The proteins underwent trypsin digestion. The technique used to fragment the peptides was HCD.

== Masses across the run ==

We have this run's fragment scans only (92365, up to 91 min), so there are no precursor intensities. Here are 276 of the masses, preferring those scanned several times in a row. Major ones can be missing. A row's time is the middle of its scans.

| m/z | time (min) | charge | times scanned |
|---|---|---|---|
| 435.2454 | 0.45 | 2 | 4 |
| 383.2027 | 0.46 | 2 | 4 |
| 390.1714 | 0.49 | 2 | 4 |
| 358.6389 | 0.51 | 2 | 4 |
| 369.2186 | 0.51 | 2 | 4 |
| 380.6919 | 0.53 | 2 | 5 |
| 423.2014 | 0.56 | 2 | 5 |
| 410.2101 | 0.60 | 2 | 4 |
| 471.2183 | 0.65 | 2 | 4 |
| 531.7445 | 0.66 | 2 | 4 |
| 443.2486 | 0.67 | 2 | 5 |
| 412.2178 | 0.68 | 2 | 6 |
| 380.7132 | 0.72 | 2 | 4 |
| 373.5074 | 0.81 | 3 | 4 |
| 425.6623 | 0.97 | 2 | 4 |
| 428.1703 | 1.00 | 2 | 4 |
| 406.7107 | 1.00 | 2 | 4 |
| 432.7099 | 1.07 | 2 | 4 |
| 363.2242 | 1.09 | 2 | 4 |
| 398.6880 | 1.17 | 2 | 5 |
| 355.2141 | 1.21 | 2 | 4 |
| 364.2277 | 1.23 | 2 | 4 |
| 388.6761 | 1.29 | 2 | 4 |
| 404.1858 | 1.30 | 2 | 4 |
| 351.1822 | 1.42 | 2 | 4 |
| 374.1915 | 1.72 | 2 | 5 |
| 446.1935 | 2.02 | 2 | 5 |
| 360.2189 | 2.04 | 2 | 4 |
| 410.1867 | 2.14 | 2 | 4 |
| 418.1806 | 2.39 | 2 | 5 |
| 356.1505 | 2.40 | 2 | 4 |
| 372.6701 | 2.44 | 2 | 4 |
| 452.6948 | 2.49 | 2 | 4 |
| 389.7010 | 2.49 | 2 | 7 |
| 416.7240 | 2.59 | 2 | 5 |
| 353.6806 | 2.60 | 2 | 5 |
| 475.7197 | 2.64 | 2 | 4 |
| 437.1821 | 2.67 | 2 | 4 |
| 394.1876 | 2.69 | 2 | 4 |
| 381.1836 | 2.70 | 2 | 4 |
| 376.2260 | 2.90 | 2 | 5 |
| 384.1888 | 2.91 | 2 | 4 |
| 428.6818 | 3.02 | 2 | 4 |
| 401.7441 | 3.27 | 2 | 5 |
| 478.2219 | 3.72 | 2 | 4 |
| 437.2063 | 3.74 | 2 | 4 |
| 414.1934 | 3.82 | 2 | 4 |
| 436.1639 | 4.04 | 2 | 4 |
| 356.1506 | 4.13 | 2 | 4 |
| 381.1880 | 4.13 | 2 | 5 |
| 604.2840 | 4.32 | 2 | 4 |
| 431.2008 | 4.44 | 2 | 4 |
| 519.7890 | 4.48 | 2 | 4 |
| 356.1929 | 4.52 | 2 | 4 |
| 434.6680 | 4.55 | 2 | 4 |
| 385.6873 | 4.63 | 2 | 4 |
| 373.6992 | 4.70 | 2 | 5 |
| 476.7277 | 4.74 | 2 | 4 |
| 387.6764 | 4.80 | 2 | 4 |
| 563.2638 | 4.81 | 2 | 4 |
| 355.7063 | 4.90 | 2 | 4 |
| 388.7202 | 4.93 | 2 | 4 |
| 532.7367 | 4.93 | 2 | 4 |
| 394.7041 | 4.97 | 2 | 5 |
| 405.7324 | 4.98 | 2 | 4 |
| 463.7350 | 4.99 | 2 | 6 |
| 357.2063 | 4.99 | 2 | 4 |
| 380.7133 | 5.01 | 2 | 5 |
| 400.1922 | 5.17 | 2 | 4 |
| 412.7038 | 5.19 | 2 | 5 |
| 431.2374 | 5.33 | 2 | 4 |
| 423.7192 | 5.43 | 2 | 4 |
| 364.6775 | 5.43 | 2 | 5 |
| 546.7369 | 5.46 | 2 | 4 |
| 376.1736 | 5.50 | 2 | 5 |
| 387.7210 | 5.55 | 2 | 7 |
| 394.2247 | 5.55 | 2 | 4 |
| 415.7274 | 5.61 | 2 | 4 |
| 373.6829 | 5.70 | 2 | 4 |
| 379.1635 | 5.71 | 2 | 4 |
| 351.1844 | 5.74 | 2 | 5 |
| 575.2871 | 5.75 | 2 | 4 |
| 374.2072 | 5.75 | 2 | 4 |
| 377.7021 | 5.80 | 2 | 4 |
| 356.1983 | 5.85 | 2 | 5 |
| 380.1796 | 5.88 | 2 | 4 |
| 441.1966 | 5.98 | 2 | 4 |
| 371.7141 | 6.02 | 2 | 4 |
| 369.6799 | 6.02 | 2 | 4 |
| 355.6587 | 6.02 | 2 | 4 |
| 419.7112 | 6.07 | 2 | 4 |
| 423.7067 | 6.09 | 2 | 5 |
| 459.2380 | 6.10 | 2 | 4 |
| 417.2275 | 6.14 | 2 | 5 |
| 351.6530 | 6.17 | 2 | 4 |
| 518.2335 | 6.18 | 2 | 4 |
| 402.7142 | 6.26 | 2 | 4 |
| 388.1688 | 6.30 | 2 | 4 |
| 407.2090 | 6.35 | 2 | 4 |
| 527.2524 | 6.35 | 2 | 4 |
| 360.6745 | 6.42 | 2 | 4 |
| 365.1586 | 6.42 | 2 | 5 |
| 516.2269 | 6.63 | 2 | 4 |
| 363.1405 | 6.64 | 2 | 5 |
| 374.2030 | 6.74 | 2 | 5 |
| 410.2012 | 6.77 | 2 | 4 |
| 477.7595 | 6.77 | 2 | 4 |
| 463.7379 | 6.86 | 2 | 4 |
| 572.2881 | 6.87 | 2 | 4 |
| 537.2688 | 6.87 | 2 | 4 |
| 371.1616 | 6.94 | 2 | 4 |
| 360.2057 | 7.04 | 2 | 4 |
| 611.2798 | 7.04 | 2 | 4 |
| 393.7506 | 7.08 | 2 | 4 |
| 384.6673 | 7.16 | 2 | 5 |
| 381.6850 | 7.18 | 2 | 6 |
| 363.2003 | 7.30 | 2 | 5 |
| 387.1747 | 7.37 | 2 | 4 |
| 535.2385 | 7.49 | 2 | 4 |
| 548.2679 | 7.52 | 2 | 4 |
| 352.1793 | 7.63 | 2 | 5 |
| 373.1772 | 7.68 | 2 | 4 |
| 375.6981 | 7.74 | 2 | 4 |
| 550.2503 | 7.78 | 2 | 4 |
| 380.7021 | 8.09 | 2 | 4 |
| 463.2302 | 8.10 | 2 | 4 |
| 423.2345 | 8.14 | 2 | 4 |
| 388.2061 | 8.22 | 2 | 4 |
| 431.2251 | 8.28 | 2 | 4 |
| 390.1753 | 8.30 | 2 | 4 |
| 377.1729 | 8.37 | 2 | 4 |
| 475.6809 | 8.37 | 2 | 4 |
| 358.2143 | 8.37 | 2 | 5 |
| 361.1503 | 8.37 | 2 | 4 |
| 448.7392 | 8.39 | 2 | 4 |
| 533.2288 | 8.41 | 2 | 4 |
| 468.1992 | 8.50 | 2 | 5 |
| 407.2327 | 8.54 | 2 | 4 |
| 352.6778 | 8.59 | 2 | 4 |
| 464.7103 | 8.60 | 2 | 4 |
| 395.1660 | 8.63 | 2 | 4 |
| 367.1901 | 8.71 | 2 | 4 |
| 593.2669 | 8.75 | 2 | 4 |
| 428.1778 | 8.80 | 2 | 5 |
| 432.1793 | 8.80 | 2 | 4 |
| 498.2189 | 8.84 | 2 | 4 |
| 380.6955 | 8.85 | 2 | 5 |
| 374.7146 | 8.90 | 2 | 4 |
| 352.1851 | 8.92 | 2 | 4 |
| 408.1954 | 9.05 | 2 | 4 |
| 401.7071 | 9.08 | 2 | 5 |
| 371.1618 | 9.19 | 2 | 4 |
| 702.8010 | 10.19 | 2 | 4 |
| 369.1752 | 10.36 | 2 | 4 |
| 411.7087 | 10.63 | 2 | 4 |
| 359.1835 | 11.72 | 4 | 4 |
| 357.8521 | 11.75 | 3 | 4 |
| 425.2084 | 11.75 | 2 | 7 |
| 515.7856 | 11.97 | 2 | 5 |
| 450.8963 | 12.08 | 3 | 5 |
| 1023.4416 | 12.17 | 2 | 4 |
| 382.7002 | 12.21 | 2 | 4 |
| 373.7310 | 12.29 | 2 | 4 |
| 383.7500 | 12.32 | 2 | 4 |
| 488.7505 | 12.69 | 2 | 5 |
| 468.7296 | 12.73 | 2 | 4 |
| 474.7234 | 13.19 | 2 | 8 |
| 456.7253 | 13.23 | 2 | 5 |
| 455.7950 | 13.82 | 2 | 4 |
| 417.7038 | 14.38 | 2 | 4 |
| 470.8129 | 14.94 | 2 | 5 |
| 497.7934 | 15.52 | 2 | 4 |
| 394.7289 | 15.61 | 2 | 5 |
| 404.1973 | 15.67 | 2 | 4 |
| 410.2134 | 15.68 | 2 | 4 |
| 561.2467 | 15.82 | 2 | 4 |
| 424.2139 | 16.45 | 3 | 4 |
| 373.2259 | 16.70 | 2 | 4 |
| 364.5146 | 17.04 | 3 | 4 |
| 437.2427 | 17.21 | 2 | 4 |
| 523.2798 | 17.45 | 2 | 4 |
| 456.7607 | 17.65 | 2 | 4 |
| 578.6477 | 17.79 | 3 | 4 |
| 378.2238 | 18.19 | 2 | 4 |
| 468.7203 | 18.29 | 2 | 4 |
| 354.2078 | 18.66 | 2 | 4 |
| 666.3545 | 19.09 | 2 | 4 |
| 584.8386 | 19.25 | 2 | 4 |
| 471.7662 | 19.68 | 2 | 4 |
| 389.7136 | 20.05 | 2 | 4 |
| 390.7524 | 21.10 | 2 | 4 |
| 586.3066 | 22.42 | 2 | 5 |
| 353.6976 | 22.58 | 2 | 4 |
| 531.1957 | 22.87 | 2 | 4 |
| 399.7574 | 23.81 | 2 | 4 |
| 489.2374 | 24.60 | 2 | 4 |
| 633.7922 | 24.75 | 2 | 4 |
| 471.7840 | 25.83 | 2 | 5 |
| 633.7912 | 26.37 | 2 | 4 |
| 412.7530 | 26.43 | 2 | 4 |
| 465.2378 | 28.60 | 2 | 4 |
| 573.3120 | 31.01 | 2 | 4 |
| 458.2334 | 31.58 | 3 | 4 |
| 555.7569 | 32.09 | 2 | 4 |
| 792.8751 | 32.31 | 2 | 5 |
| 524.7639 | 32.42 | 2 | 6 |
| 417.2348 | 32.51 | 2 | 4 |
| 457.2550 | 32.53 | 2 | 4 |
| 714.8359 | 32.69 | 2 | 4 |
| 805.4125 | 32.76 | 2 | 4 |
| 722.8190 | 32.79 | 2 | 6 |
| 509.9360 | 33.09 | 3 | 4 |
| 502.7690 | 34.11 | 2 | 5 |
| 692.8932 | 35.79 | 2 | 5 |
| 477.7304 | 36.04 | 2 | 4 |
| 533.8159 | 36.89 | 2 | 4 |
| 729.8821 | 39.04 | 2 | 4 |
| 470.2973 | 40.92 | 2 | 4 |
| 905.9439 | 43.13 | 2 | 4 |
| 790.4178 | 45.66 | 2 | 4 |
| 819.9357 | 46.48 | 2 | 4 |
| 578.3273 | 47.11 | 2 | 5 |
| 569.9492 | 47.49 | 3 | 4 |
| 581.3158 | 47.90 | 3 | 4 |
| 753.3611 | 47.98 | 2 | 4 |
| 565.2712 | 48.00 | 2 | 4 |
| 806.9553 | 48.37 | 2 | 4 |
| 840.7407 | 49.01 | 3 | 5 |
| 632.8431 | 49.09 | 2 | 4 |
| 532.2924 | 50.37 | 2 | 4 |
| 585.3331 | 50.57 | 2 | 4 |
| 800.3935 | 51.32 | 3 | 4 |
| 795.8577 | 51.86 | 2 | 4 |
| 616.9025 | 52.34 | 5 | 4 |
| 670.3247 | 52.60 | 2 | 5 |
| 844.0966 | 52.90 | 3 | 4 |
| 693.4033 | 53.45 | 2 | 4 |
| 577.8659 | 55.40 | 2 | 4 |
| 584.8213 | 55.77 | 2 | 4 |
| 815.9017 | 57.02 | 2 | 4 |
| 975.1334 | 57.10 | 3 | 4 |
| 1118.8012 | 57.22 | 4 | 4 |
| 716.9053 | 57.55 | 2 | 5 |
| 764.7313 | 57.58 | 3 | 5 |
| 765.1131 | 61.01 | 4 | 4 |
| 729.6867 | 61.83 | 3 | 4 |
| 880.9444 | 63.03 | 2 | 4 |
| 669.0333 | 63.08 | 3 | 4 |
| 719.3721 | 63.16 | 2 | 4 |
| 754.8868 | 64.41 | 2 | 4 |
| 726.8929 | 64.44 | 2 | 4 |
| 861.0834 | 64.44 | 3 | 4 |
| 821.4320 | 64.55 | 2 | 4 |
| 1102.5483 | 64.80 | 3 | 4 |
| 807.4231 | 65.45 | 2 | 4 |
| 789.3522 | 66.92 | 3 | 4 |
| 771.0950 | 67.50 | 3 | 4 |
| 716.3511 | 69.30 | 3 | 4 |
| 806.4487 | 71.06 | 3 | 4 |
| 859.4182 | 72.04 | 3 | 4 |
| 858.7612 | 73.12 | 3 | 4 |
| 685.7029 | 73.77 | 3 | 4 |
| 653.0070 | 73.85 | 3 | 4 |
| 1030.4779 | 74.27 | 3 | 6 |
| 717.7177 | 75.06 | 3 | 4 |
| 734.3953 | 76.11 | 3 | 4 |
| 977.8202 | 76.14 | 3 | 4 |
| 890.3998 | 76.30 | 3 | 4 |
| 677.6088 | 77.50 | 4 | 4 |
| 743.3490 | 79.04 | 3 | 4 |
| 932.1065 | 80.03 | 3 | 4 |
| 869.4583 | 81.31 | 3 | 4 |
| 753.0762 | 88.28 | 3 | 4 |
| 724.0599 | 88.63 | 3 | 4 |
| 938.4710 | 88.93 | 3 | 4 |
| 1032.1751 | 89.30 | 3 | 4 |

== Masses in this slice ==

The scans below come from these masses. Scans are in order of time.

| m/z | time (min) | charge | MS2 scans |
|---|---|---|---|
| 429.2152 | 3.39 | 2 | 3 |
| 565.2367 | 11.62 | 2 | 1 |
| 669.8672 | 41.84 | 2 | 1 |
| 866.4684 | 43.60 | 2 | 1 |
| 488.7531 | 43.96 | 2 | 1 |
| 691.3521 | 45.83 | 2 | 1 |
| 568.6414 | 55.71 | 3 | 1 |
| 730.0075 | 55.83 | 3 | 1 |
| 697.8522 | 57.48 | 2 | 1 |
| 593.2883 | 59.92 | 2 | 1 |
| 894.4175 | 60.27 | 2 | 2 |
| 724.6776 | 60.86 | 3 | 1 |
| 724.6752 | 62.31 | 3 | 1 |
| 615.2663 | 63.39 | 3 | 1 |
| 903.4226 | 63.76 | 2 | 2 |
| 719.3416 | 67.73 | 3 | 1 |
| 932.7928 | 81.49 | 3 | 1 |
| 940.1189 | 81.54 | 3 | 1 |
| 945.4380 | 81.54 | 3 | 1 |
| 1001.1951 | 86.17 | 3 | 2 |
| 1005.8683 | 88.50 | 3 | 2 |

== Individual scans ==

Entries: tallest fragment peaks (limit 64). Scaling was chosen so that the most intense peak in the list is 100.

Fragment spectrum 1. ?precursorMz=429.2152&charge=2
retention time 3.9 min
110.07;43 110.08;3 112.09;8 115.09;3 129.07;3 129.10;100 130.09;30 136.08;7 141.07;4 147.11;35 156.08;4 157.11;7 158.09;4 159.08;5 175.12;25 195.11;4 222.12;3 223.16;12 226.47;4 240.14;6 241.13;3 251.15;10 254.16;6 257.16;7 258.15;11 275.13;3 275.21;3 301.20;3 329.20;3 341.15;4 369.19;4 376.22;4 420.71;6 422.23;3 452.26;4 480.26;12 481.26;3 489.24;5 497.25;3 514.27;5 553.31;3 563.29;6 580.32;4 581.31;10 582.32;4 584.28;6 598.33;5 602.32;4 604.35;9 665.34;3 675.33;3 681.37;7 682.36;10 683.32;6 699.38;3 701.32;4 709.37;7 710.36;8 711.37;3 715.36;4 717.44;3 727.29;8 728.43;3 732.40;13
Possible sequences:
* RPDQADR (weak, 40%)
Fragment matches:
Imm-R-NH3 112.09
y1-H2O 157.11
y1-NH3 158.09
y1 175.12
b2 254.16
b3 369.19
prec-NH3++ 420.71
y4 489.24
b4 497.25
b6 683.32
y6 701.32

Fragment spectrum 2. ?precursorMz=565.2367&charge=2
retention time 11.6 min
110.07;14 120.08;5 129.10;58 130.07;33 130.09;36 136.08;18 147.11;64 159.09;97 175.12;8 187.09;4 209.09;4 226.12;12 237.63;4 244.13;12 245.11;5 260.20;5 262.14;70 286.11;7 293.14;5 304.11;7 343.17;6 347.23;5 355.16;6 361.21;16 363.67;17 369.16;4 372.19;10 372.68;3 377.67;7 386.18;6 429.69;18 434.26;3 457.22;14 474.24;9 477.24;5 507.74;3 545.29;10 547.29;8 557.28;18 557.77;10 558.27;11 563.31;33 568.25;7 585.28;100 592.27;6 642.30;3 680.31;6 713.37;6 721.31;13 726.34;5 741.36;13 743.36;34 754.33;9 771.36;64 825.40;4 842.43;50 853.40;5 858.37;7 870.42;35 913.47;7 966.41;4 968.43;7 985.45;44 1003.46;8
Possible sequences:
* YGGGDGGYGGGGR (weak, 40%)
Fragment matches:
Imm-Y 136.08
y1 175.12
y5-NH3 386.18
y8 680.31
y12 966.41
Probable second peptide in the scan: LGVHEDSTNR, 2+, precursor 564.28. Ions: y4 477.24, y5 592.27, y6 721.31, y7 858.37

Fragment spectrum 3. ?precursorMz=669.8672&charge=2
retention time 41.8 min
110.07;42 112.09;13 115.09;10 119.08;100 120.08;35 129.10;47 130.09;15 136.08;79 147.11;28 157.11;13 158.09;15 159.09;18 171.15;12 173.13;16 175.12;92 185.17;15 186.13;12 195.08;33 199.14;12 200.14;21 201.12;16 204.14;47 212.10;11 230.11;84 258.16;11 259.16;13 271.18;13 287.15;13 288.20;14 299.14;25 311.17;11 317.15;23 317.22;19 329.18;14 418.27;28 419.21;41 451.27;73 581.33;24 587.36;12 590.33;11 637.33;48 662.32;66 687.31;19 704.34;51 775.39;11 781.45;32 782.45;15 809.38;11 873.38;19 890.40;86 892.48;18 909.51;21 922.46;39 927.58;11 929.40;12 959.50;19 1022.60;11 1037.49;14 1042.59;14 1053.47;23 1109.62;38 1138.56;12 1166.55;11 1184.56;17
Possible sequences:
* TQSLQSLYTIGK (very strong, 99%)
Fragment matches:
y1-H2O 129.10
y1-NH3 130.09
Imm-Y 136.08
y1 147.11
y2-H2O 186.13
y2 204.14
b2-H2O 212.10
b2 230.11
b3-H2O 299.14
QSL-H2O internal 311.17
b3 317.15
y3 317.22
QSL internal 329.18
y4 418.27
y5 581.33
y7 781.45
y8-NH3 892.48
y8 909.51
y9 1022.60
y10 1109.62
Probable second peptide in the scan: RFDLGDADYLR, 2+, precursor 670.83. Ions: y1 175.12, y2 288.20, b3 419.21, y3 451.27, y5 637.33, b6 704.34, y7 809.38, b8 890.40, y8 922.46, y9 1037.49, b9 1053.47, b10 1166.55, y10 1184.56

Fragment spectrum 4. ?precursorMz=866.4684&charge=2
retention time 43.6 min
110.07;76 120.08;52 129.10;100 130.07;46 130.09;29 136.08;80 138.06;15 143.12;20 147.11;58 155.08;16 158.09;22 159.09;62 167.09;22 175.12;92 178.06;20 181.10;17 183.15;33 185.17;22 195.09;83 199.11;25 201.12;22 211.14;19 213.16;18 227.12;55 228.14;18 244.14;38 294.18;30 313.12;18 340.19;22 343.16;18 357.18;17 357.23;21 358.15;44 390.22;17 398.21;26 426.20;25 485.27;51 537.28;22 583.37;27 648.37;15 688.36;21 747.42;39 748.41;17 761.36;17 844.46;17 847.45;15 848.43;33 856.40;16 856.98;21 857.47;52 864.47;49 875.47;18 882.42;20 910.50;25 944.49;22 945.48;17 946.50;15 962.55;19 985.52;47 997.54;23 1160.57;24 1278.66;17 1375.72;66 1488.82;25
Possible sequences:
* SRLPGGFAAQPIFGTGR (very strong, 99%)
Fragment matches:
Imm-F 120.08
y1-NH3 158.09
y1 175.12
b2-NH3 227.12
b2 244.14
b3 357.23
y5 537.28
y14++ 688.36
y7 747.42
b9 857.47
y8 875.47
y9 946.50
b10 985.52
y13 1278.66
y14 1375.72
y15 1488.82

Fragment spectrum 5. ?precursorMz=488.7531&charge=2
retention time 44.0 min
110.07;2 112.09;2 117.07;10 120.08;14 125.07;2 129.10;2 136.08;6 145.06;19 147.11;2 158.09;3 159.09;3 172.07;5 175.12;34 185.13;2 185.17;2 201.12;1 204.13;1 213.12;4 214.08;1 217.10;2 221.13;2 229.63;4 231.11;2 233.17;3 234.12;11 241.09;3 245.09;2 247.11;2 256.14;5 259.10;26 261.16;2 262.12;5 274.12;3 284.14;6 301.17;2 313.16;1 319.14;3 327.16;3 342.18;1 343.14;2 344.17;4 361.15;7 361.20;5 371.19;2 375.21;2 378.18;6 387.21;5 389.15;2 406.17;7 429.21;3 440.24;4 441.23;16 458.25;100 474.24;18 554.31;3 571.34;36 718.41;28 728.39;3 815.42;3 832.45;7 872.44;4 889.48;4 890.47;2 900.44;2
Possible sequences:
* SGNFLPWR (very strong, 99%)
Fragment matches:
Imm-R-NH3 112.09
a2 117.07
Imm-F 120.08
b2 145.06
y1-NH3 158.09
Imm-W 159.09
GN internal 172.07
y1 175.12
a3 231.11
FL-CO internal 233.17
NF-CO internal 234.12
b3-H2O 241.09
PW-CO internal 256.14
b3 259.10
FL internal 261.16
NF internal 262.12
PW internal 284.14
GNF internal 319.14
y2-NH3 344.17
y2 361.20
NFL internal 375.21
a4 378.18
b4-NH3 389.15
b4 406.17
y3-H2O 440.24
y3-NH3 441.23
y3 458.25
y4-NH3 554.31
y4 571.34
y5 718.41
y6-NH3 815.42
y6 832.45
y7-NH3 872.44
y7 889.48

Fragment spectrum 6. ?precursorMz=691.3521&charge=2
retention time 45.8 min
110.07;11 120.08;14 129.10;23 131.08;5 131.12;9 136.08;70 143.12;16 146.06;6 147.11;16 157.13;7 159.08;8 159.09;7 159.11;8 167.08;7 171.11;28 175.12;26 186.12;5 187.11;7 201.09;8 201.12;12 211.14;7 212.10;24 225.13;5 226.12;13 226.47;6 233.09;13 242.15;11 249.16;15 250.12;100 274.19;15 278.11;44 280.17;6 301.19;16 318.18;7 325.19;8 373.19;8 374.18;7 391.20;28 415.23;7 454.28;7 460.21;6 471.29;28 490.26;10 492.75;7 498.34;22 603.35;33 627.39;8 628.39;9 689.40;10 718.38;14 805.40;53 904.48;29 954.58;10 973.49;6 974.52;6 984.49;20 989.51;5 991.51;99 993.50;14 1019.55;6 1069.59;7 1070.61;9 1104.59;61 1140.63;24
Possible sequences:
* NYLSVSDISEVR (very strong, 99%)
Fragment matches:
Imm-Y 136.08
SV-CO internal 159.11
y1 175.12
SV internal 187.11
LS internal 201.12
a2 250.12
y2 274.19
b2 278.11
b3-H2O 373.19
b3-NH3 374.18
b3 391.20
y4 490.26
y5 603.35
y6 718.38
y7 805.40
y8 904.48
y9 991.51
y10 1104.59

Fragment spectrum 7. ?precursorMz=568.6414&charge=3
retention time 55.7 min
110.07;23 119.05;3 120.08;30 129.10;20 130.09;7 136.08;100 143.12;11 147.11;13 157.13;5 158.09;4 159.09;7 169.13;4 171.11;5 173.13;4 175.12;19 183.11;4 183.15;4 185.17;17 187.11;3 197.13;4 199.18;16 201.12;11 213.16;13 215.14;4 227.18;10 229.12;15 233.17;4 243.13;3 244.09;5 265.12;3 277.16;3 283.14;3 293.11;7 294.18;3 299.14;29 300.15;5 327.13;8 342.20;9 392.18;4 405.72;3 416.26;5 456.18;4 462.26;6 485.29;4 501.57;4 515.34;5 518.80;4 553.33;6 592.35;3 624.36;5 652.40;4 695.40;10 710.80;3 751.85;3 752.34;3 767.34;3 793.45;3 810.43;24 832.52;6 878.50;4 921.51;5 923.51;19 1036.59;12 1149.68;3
Possible sequences:
* YYEVILIDAAHAAVR (very strong, 99%)
Fragment matches:
Imm-H 110.07
Imm-Y 136.08
AV-CO internal 143.12
y1-NH3 158.09
AV internal 171.11
y1 175.12
VI-CO internal 185.17
IL-CO internal 199.18
EV-CO internal 201.12
VI internal 213.16
IL internal 227.18
EV internal 229.12
YE-CO internal 265.12
y5++ 277.16
YE internal 293.11
a2 299.14
b2 327.13
EVI internal 342.20
YEV internal 392.18
y8++ 405.72
y4 416.26
b3 456.18
y9++ 462.26
y10++ 518.80
y5 553.33
y6 624.36
y7 695.40
y8 810.43
y9 923.51
y10 1036.59
y11 1149.68

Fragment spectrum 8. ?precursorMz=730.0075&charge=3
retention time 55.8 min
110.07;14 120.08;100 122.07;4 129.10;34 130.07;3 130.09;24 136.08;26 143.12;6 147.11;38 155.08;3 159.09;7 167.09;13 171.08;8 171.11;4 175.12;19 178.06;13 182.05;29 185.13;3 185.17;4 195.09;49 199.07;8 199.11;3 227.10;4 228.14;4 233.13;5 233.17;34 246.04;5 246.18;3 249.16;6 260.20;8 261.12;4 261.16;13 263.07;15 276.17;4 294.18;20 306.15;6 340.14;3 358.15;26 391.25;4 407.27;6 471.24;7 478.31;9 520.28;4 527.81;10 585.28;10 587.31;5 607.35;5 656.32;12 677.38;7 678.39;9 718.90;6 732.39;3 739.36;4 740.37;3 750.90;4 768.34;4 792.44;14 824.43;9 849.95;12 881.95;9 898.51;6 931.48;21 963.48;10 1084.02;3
Possible sequences:
* DM[Oxidation]YDFM[Oxidation]ALDRPSTPLIDR (strong, 90%)
Fragment matches:
Imm-F 120.08
Imm-Y 136.08
y1 175.12
b2-CH4SO 199.07
b2 263.07
y9++ 527.81
y12++ 677.38
y13-CH4SO++ 718.90
y13++ 750.90
y14-CH4SO++ 792.44
y14++ 824.43
y15-CH4SO++ 849.95
y15++ 881.95
y8 898.51
y16-CH4SO++ 931.48
y16++ 963.48

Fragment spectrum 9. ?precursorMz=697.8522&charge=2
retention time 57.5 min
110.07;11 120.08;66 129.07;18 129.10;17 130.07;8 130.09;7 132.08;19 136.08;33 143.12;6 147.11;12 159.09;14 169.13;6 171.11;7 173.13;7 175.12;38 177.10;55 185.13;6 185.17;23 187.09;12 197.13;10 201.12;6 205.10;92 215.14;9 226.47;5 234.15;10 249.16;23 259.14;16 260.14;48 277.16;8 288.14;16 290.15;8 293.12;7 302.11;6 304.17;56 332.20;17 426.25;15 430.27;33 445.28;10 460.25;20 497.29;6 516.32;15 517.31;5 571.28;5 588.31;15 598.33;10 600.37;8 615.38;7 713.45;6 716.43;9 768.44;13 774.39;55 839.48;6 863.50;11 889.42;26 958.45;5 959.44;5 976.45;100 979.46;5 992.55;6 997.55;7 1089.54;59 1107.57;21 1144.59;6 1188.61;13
Possible sequences:
* TWDEFTVALGQK (very strong, 99%)
Fragment matches:
Imm-F 120.08
y1-H2O 129.10
y1-NH3 130.09
y1 147.11
Imm-W 159.09
a2 260.14
b2 288.14
y3 332.20
y4 445.28
y5 516.32
y6 615.38
y7 716.43
y8 863.50
y9 992.55
y10 1107.57

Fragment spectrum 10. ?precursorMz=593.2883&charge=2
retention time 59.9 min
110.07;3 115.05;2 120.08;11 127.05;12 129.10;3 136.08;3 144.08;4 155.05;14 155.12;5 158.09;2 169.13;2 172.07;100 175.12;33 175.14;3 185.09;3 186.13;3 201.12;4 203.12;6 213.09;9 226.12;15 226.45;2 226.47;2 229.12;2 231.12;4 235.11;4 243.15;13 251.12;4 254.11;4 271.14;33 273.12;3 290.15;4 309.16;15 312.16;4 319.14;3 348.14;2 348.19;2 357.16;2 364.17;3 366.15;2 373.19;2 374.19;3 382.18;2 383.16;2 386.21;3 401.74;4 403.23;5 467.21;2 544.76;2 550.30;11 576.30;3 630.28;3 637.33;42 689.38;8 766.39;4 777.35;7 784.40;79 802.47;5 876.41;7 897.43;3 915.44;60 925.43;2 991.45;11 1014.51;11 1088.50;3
Possible sequences:
* GNVMFSFLDR (very strong, 99%)
Fragment matches:
Imm-F 120.08
a2 144.08
b2-NH3 155.05
y1-NH3 158.09
b2 172.07
y1 175.12
LD-CO internal 201.12
VM-CO internal 203.12
LD internal 229.12
VM internal 231.12
FS internal 235.11
a3 243.15
b3-NH3 254.11
b3 271.14
y2-NH3 273.12
y2 290.15
SFL internal 348.19
FSF-H2O internal 364.17
MFS internal 366.15
FSF internal 382.18
y3-NH3 386.21
y3 403.23
y4 550.30
y5 637.33
y6-H2O 766.39
y6 784.40
y7-H2O 897.43
y7 915.44
y8 1014.51

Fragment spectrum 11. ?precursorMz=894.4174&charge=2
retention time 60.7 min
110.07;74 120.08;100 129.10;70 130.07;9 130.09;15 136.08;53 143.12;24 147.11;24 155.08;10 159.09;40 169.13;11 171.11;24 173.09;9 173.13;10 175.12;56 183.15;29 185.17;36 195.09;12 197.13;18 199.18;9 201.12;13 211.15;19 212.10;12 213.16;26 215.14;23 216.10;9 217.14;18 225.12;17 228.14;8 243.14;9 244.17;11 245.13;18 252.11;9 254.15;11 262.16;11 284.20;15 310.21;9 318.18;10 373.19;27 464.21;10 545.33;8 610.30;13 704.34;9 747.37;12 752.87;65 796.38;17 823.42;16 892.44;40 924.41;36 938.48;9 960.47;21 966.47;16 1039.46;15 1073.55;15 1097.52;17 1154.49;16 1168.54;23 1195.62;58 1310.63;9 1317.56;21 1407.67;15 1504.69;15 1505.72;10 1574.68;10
Possible sequences:
* AVFASGSPFPSFEYD[Dehydrated]GK (very weak, 25%)
* VIAWYDNEWGYSQR picked at isotope +1 (very weak, 10%)
* IVAWYDNEWGYSQR picked at isotope +1 (very weak, 10%)
The evidence is split between these peptides.
Fragment matches for the first candidate:
Imm-F 120.08
y1-H2O 129.10
y1-NH3 130.09
Imm-Y 136.08
a2 143.12
y1 147.11
b2 171.11
ASG internal 216.10
b3 318.18
y4 464.21
y8 924.41
y10 1168.54

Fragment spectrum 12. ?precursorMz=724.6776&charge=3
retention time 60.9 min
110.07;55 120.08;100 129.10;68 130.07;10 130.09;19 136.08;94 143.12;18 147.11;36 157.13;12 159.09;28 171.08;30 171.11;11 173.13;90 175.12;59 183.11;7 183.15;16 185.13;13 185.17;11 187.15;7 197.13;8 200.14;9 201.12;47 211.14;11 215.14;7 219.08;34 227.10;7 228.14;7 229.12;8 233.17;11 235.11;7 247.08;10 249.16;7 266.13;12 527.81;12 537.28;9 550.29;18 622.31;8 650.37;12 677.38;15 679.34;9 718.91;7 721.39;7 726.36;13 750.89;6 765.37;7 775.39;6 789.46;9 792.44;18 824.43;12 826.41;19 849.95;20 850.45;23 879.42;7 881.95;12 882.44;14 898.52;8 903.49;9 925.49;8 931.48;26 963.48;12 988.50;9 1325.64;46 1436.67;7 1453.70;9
Compared with scan 8, the neutral mass is about 15.99 Da lighter. Recurring here: scan 8's y1, y9++, y12++, y14++, y15++ and y16++. Moved by the same mass: scan 8's b2 to 247.08.
Possible sequences:
* DMYDFM[Oxidation]ALDRPSTPLIDR (strong, 90%)
Fragment matches:
Imm-F 120.08
Imm-Y 136.08
y1 175.12
a2 219.08
b2 247.08
y9++ 527.81
y12++ 677.38
y14-CH4SO++ 792.44
y14++ 824.43
y15-CH4SO++ 849.95
y15-CH4SO++ 13C 850.45
y15++ 881.95
y16-CH4SO++ 931.48
y16++ 963.48

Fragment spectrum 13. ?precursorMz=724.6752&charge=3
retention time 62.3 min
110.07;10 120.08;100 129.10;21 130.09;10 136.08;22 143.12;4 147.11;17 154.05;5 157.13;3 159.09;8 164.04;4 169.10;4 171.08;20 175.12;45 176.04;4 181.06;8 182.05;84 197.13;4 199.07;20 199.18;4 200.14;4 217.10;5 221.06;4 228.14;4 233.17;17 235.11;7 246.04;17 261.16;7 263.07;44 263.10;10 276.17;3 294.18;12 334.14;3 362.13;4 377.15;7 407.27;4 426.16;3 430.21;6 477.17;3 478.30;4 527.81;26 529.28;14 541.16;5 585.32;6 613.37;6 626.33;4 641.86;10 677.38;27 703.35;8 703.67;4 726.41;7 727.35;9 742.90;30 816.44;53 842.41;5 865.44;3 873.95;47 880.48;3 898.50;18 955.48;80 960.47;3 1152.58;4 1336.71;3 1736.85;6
Same precursor as scan 12. A modification may sit on another residue here, which would move the fragments between the two sites. Recurring here: that scan's y1, y9++ and y12++.
Possible sequences:
* DM[Oxidation]YDFMALDRPSTPLIDR (very strong, 99%)
Fragment matches:
Imm-F 120.08
Imm-Y 136.08
y1 175.12
b2-CH4SO 199.07
DF-CO internal 235.11
b2 263.07
DF internal 263.10
b3-CH4SO 362.13
b4-CH4SO 477.17
y9++ 527.81
b4 541.16
y10++ 585.32
y5 613.37
y11++ 641.86
y12++ 677.38
prec-CH4SO+++ 703.35
y13++ 742.90
y14++ 816.44
y15-NH3++ 865.44
y15++ 873.95
y8 898.50
y16++ 955.48

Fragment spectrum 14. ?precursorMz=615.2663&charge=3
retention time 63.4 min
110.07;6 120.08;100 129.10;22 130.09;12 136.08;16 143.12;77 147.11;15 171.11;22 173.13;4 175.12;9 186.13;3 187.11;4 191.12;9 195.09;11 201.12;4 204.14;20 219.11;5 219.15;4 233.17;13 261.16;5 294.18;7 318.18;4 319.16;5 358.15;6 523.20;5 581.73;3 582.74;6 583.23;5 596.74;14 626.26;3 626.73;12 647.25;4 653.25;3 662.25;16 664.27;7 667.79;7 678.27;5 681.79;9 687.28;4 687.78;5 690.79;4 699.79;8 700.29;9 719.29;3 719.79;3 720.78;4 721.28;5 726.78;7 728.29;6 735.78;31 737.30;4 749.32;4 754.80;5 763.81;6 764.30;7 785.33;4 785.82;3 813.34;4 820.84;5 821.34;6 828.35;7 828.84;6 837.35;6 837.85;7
Possible sequences:
* AVFASGSPFPSFEYDGK and a calcium ion in place of two protons (+37.947 Da), position not fixed by the fragments (weak, 40%)
Fragment matches:
Imm-F 120.08
y1-H2O 129.10
y1-NH3 130.09
Imm-Y 136.08
a2 143.12
y1 147.11
b2 171.11
y2-H2O 186.13
y2-NH3 187.11
FA-CO internal 191.12
y2 204.14
FA internal 219.11
b3 318.18
y3 319.16
y11-H2O++ 647.25
y13-H2O++ 719.29
y13-NH3++ 719.79
y13++ 728.29
y14-H2O++ 754.80
y14++ 763.81
y15-H2O++ 828.35
y15-NH3++ 828.84
y15++ 837.35
y15++ 13C 837.85

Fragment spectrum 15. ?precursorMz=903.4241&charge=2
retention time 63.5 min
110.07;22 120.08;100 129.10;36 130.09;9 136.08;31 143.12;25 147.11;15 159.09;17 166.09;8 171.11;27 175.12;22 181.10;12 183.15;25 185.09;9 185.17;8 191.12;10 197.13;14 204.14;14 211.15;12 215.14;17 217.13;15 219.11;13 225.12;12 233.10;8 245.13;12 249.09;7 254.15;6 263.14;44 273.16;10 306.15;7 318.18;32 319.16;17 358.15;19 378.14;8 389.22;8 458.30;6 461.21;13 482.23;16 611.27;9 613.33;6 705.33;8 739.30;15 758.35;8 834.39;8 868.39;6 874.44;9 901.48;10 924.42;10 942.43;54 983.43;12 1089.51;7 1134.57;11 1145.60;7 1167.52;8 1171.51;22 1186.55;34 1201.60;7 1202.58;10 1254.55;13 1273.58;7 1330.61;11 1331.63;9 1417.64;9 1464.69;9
Possible sequences:
* AVFASGSPFPSFEYDGK (very strong, 99%)
Fragment matches:
Imm-F 120.08
y1-H2O 129.10
y1-NH3 130.09
Imm-Y 136.08
a2 143.12
y1 147.11
b2 171.11
SP internal 185.09
FA-CO internal 191.12
y2 204.14
PF-CO internal 217.13
FA internal 219.11
PF internal 245.13
FAS internal 306.15
b3 318.18
y3 319.16
b4 389.22
PSFE internal 461.21
y4 482.23
y5 611.27
PFPSFE internal 705.33
PSFEYD internal 739.30
y8-H2O 924.42
y8 942.43
y10 1186.55
y11 1273.58
y12 1330.61
y13 1417.64

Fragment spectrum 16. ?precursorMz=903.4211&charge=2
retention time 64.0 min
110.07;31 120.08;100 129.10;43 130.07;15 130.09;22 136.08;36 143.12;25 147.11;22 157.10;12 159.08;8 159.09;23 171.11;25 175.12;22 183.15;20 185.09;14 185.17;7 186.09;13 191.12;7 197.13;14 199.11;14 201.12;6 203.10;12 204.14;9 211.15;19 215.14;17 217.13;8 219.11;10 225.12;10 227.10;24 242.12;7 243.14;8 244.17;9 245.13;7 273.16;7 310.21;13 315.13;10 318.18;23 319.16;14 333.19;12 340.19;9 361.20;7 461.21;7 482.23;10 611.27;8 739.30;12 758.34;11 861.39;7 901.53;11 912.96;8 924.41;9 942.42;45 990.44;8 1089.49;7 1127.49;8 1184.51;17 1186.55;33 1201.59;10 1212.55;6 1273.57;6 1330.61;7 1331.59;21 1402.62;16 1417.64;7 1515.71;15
Same precursor as scan 15. The peaks in common include scan 15's y2, y3, y4, y5, y8, y10, y11 and y13.
Possible sequences:
* AVFASGSPFPSFEYDGK (very strong, 99%)
Fragment matches:
Imm-F 120.08
y1-H2O 129.10
y1-NH3 130.09
Imm-Y 136.08
a2 143.12
y1 147.11
SP-CO internal 157.10
AS internal 159.08
b2 171.11
SP internal 185.09
FA-CO internal 191.12
y2 204.14
PF-CO internal 217.13
FA internal 219.11
GSP internal 242.12
PF internal 245.13
b3 318.18
y3 319.16
y4 482.23
y5 611.27
PSFEYD internal 739.30
y6 758.34
y8-H2O 924.41
y8 942.42
y9 1089.49
y10 1186.55
y11 1273.57
y13 1417.64

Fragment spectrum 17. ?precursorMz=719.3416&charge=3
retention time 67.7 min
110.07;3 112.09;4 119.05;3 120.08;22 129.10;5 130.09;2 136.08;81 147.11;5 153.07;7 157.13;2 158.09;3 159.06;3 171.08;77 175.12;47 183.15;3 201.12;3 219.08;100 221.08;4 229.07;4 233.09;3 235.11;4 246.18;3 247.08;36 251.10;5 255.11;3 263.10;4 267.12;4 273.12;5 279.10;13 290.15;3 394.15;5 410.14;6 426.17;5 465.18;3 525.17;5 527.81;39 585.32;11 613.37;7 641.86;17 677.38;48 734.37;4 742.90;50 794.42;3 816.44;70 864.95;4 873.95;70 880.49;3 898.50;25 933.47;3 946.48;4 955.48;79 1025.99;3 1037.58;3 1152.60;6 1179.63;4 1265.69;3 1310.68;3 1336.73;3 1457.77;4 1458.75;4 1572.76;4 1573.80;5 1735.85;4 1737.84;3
Compared with scan 13, this peptide measures about 16.00 Da lighter. Shared peaks include that scan's y9++, y10++, y11++, y12++, y13++, y14++, y15++ and y16++. Moved by the same mass: scan 13's b2 to 247.08, b4 to 525.17.
Possible sequences:
* DMYDFMALDRPSTPLIDR (very strong, 99%)
Fragment matches:
Imm-R-NH3 112.09
Imm-F 120.08
Imm-Y 136.08
y1-NH3 158.09
y1 175.12
a2 219.08
b2-H2O 229.07
DF-CO internal 235.11
b2 247.08
DF internal 263.10
y2-NH3 273.12
YD internal 279.10
y2 290.15
DFM internal 394.15
b3 410.14
YDF internal 426.17
DFMA internal 465.18
b4 525.17
y9++ 527.81
y10++ 585.32
y5 613.37
y11++ 641.86
y12++ 677.38
y13++ 742.90
y14++ 816.44
y15-H2O++ 864.95
y15++ 873.95
y8-H2O 880.49
y8 898.50
y16-H2O++ 946.48
y16++ 955.48
y9-NH3 1037.58
y10-NH3 1152.60
y11-NH3 1265.69
y12-NH3 1336.73

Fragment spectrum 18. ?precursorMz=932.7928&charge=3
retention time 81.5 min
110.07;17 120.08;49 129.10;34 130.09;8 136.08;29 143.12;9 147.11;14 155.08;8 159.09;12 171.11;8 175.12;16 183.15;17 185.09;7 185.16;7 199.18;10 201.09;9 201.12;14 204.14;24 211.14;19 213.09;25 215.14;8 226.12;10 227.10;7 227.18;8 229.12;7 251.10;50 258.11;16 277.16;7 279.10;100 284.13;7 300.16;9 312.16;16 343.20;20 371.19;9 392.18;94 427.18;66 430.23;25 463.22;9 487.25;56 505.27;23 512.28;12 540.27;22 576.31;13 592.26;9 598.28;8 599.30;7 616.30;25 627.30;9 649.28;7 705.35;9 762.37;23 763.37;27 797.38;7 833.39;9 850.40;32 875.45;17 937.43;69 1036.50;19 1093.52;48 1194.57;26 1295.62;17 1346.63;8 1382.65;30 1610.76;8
Possible sequences:
* DYLIAEGLPDVDISTTGVSSFEGPEGK (strong, 90%)
Fragment matches:
Imm-F 120.08
y1-H2O 129.10
y1-NH3 130.09
Imm-Y 136.08
GL-CO internal 143.12
y1 147.11
GP internal 155.08
GL internal 171.11
LP-CO internal 183.15
PD-CO internal 185.09
LI-CO internal 199.18
AE internal 201.09
IS internal 201.12
y2 204.14
LP internal 211.14
PD internal 213.09
PE internal 227.10
LI internal 227.18
DI internal 229.12
a2 251.10
AEG internal 258.11
YL internal 277.16
b2 279.10
EGP internal 284.13
EGL internal 300.16
PDV internal 312.16
IAEG internal 371.19
b3 392.18
PDVD internal 427.18
y4 430.23
y5 487.25
b4 505.27
PDVDI internal 540.27
b5 576.31
y6-H2O 598.28
y6 616.30
PDVDIS internal 627.30
b6 705.35
b7 762.37
y7 763.37
y8 850.40
b8 875.45
y9 937.43
y10 1036.50
y11 1093.52
y12 1194.57
y13 1295.62
y14 1382.65
y16 1610.76

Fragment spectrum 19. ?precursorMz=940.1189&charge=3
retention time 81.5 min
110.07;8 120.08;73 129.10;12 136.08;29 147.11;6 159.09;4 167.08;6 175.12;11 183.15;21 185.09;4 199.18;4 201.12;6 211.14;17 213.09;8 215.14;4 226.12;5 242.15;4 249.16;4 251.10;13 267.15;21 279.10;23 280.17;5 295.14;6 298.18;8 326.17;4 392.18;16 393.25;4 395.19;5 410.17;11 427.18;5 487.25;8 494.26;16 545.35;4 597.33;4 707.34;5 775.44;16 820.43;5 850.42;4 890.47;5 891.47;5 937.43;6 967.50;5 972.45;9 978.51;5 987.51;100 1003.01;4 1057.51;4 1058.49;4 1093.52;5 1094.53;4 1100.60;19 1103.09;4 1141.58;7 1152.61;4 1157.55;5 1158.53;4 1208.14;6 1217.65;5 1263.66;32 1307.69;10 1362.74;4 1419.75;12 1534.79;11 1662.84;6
Possible sequences:
* DYLIAEGLPDVDISTTGVSSFEGPEGK with a sodium ion in place of a proton (+21.982 Da) (unlocalised) (weak, 40%)
Fragment matches:
Imm-F 120.08
y1-H2O 129.10
Imm-Y 136.08
y1 147.11
a2 251.10
b2 279.10
b3 392.18
y5 487.25
y9 937.43
y19++ 972.45
y21++ 1057.51
y11 1093.52
y23++ 1157.55

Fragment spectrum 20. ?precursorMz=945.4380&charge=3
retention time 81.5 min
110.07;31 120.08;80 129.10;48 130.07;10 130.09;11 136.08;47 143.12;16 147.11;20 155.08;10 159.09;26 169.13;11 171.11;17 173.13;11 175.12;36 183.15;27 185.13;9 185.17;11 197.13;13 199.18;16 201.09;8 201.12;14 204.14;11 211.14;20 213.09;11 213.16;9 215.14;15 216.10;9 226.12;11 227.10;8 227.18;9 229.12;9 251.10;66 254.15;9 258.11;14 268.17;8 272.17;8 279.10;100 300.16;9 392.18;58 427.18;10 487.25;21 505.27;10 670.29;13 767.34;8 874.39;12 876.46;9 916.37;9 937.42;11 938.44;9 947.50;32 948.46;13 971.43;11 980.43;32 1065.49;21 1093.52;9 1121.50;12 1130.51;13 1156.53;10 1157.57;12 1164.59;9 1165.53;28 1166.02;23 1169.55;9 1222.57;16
Possible sequences:
* DYLIAEGLPDVDISTTGVSSFEGPEGK + a potassium ion in place of a proton (+37.956 Da) (site open) (weak, 40%)
Fragment matches:
Imm-F 120.08
y1-H2O 129.10
y1-NH3 130.09
Imm-Y 136.08
GL-CO internal 143.12
y1 147.11
GP internal 155.08
GL internal 171.11
IS-CO internal 173.13
LP-CO internal 183.15
IA internal 185.13
LI-CO internal 199.18
AE internal 201.09
IS internal 201.12
y2 204.14
LP internal 211.14
PD internal 213.09
PE internal 227.10
LI internal 227.18
a2 251.10
AEG internal 258.11
GLP internal 268.17
b2 279.10
EGL internal 300.16
b3 392.18
y5 487.25
b4 505.27
y17++ 874.39
y9 937.42
y19-H2O++ 971.43
y19++ 980.43
y21++ 1065.49
y11 1093.52
y22-NH3++ 1121.50
y23-H2O++ 1156.53
y23++ 1165.53

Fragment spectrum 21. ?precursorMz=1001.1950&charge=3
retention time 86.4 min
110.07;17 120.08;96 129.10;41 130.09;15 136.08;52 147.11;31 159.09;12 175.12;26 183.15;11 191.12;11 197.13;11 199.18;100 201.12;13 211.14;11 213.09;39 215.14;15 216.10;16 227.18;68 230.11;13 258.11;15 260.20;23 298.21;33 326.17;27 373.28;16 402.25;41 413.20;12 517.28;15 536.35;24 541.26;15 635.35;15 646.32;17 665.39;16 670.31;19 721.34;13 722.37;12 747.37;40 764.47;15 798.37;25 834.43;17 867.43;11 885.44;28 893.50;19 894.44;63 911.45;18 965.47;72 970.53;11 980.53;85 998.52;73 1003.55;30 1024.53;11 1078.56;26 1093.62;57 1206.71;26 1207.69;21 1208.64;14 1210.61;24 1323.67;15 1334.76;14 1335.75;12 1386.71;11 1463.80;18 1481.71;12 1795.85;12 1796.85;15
Possible sequences:
* KYETLSYLPDLSQEQLLSEVEYLLK (very strong, 99%)
Fragment matches:
y1-H2O 129.10
y1-NH3 130.09
Imm-Y 136.08
y1 147.11
y2 260.20
LPD internal 326.17
y3 373.28
PDLS internal 413.20
y4 536.35
PDLSQ internal 541.26
b5 635.35
y5 665.39
PDLSQE internal 670.31
b6 722.37
y6 764.47
b14++ 834.43
b7-H2O 867.43
b7 885.44
y7 893.50
a8 970.53
y8 980.53
b8 998.52
b9-NH3 1078.56
y9 1093.62
y10 1206.71
b10 1210.61
b11 1323.67
y11 1334.76
y12 1463.80
b15 1795.85
b15 13C 1796.85
Probable second peptide in the scan: LIAFYDDNHISIDGDTEIAFTEDVGAR, 3+, precursor 999.81. Ions: y1 175.12, b2 227.18, b3 298.21, y4 402.25, y5 517.28, y7 747.37, y8 894.44, y9 965.47

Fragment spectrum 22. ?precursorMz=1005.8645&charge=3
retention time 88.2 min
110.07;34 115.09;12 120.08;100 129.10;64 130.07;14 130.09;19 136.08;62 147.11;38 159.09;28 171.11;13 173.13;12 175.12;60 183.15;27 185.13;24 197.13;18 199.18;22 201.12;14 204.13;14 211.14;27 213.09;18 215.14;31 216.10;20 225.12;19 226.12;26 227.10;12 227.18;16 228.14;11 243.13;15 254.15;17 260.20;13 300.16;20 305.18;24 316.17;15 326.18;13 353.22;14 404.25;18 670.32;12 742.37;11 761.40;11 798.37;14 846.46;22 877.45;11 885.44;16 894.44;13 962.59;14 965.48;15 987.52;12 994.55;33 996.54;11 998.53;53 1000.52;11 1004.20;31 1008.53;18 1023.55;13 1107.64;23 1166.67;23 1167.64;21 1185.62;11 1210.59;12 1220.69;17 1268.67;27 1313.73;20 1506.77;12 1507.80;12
Possible sequences:
* KYETLSYLPDLSQEQLLSEVE[Methyl]YLLK (very weak, 20%)
* KYETLSYLPDLSQEQLLSE[Methyl]VEYLLK (very weak, 15%)
Too few site-determining ions to place the modification firmly.
Fragment matches for the first candidate:
y1-H2O 129.10
y1-NH3 130.09
Imm-Y 136.08
y1 147.11
y2 260.20
LPD internal 326.18
b7 885.44
y8 994.55
b8 998.53
y9 1107.64
b10 1210.59

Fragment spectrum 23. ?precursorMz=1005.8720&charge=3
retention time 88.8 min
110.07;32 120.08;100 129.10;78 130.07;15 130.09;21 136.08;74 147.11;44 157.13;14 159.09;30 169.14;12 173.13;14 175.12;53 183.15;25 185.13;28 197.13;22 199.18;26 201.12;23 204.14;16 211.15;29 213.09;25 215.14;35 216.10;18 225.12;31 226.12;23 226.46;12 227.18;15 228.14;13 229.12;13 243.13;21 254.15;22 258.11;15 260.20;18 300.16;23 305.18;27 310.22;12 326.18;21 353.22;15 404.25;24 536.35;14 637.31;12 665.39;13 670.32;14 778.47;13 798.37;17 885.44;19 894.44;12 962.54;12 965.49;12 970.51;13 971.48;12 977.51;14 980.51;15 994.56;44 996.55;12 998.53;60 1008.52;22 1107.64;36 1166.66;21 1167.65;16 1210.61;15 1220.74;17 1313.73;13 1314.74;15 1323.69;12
Possible sequences:
* KYETLSYLPDLSQEQLLSEVE[Methyl]YLLK (very weak, 20%)
* KYETLSYLPDLSQEQLLSE[Methyl]VEYLLK (very weak, 15%)
Too few site-determining ions to place the modification firmly.
Fragment matches for the first candidate:
y1-H2O 129.10
y1-NH3 130.09
Imm-Y 136.08
y1 147.11
y2 260.20
LPD internal 326.18
y4 536.35
y6 778.47
b7 885.44
b8-H2O 980.51
y8 994.56
b8 998.53
y9 1107.64
b10 1210.61
b11 1323.69

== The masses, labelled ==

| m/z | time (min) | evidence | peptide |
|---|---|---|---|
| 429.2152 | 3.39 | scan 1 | RPDQADR (only a guess) |
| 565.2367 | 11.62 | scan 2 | YGGGDGGYGGGGR (only a guess) |
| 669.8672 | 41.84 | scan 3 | TQSLQSLYTIGK |
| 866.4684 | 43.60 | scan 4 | SRLPGGFAAQPIFGTGR |
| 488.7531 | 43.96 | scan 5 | SGNFLPWR |
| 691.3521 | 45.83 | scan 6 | NYLSVSDISEVR |
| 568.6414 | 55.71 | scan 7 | YYEVILIDAAHAAVR |
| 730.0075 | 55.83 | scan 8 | DM[Oxidation]YDFM[Oxidation]ALDRPSTPLIDR |
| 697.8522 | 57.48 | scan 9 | TWDEFTVALGQK |
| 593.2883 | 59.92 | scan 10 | GNVMFSFLDR |
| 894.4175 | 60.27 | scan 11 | AVFASGSPFPSFEYD[Dehydrated]GK (only a guess) |
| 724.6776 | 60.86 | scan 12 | DMYDFM[Oxidation]ALDRPSTPLIDR |
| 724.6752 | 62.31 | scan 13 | DM[Oxidation]YDFMALDRPSTPLIDR |
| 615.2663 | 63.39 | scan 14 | AVFASGSPFPSFEYDGK with a calcium ion in place of two protons (+37.947 Da); the site is not settled (only a guess) |
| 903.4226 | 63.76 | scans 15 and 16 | AVFASGSPFPSFEYDGK |
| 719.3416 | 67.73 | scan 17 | DMYDFMALDRPSTPLIDR |
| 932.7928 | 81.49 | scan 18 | DYLIAEGLPDVDISTTGVSSFEGPEGK |
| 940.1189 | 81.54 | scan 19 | DYLIAEGLPDVDISTTGVSSFEGPEGK with a sodium ion in place of a proton (+21.982 Da) (unlocalised) (only a guess) |
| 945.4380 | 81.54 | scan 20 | DYLIAEGLPDVDISTTGVSSFEGPEGK, carrying a potassium ion in place of a proton (+37.956 Da) at an undetermined site (only a guess) |
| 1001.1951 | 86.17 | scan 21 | KYETLSYLPDLSQEQLLSEVEYLLK |
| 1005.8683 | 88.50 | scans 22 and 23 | KYETLSYLPDLSQEQLLSEVE[Methyl]YLLK (only a guess) |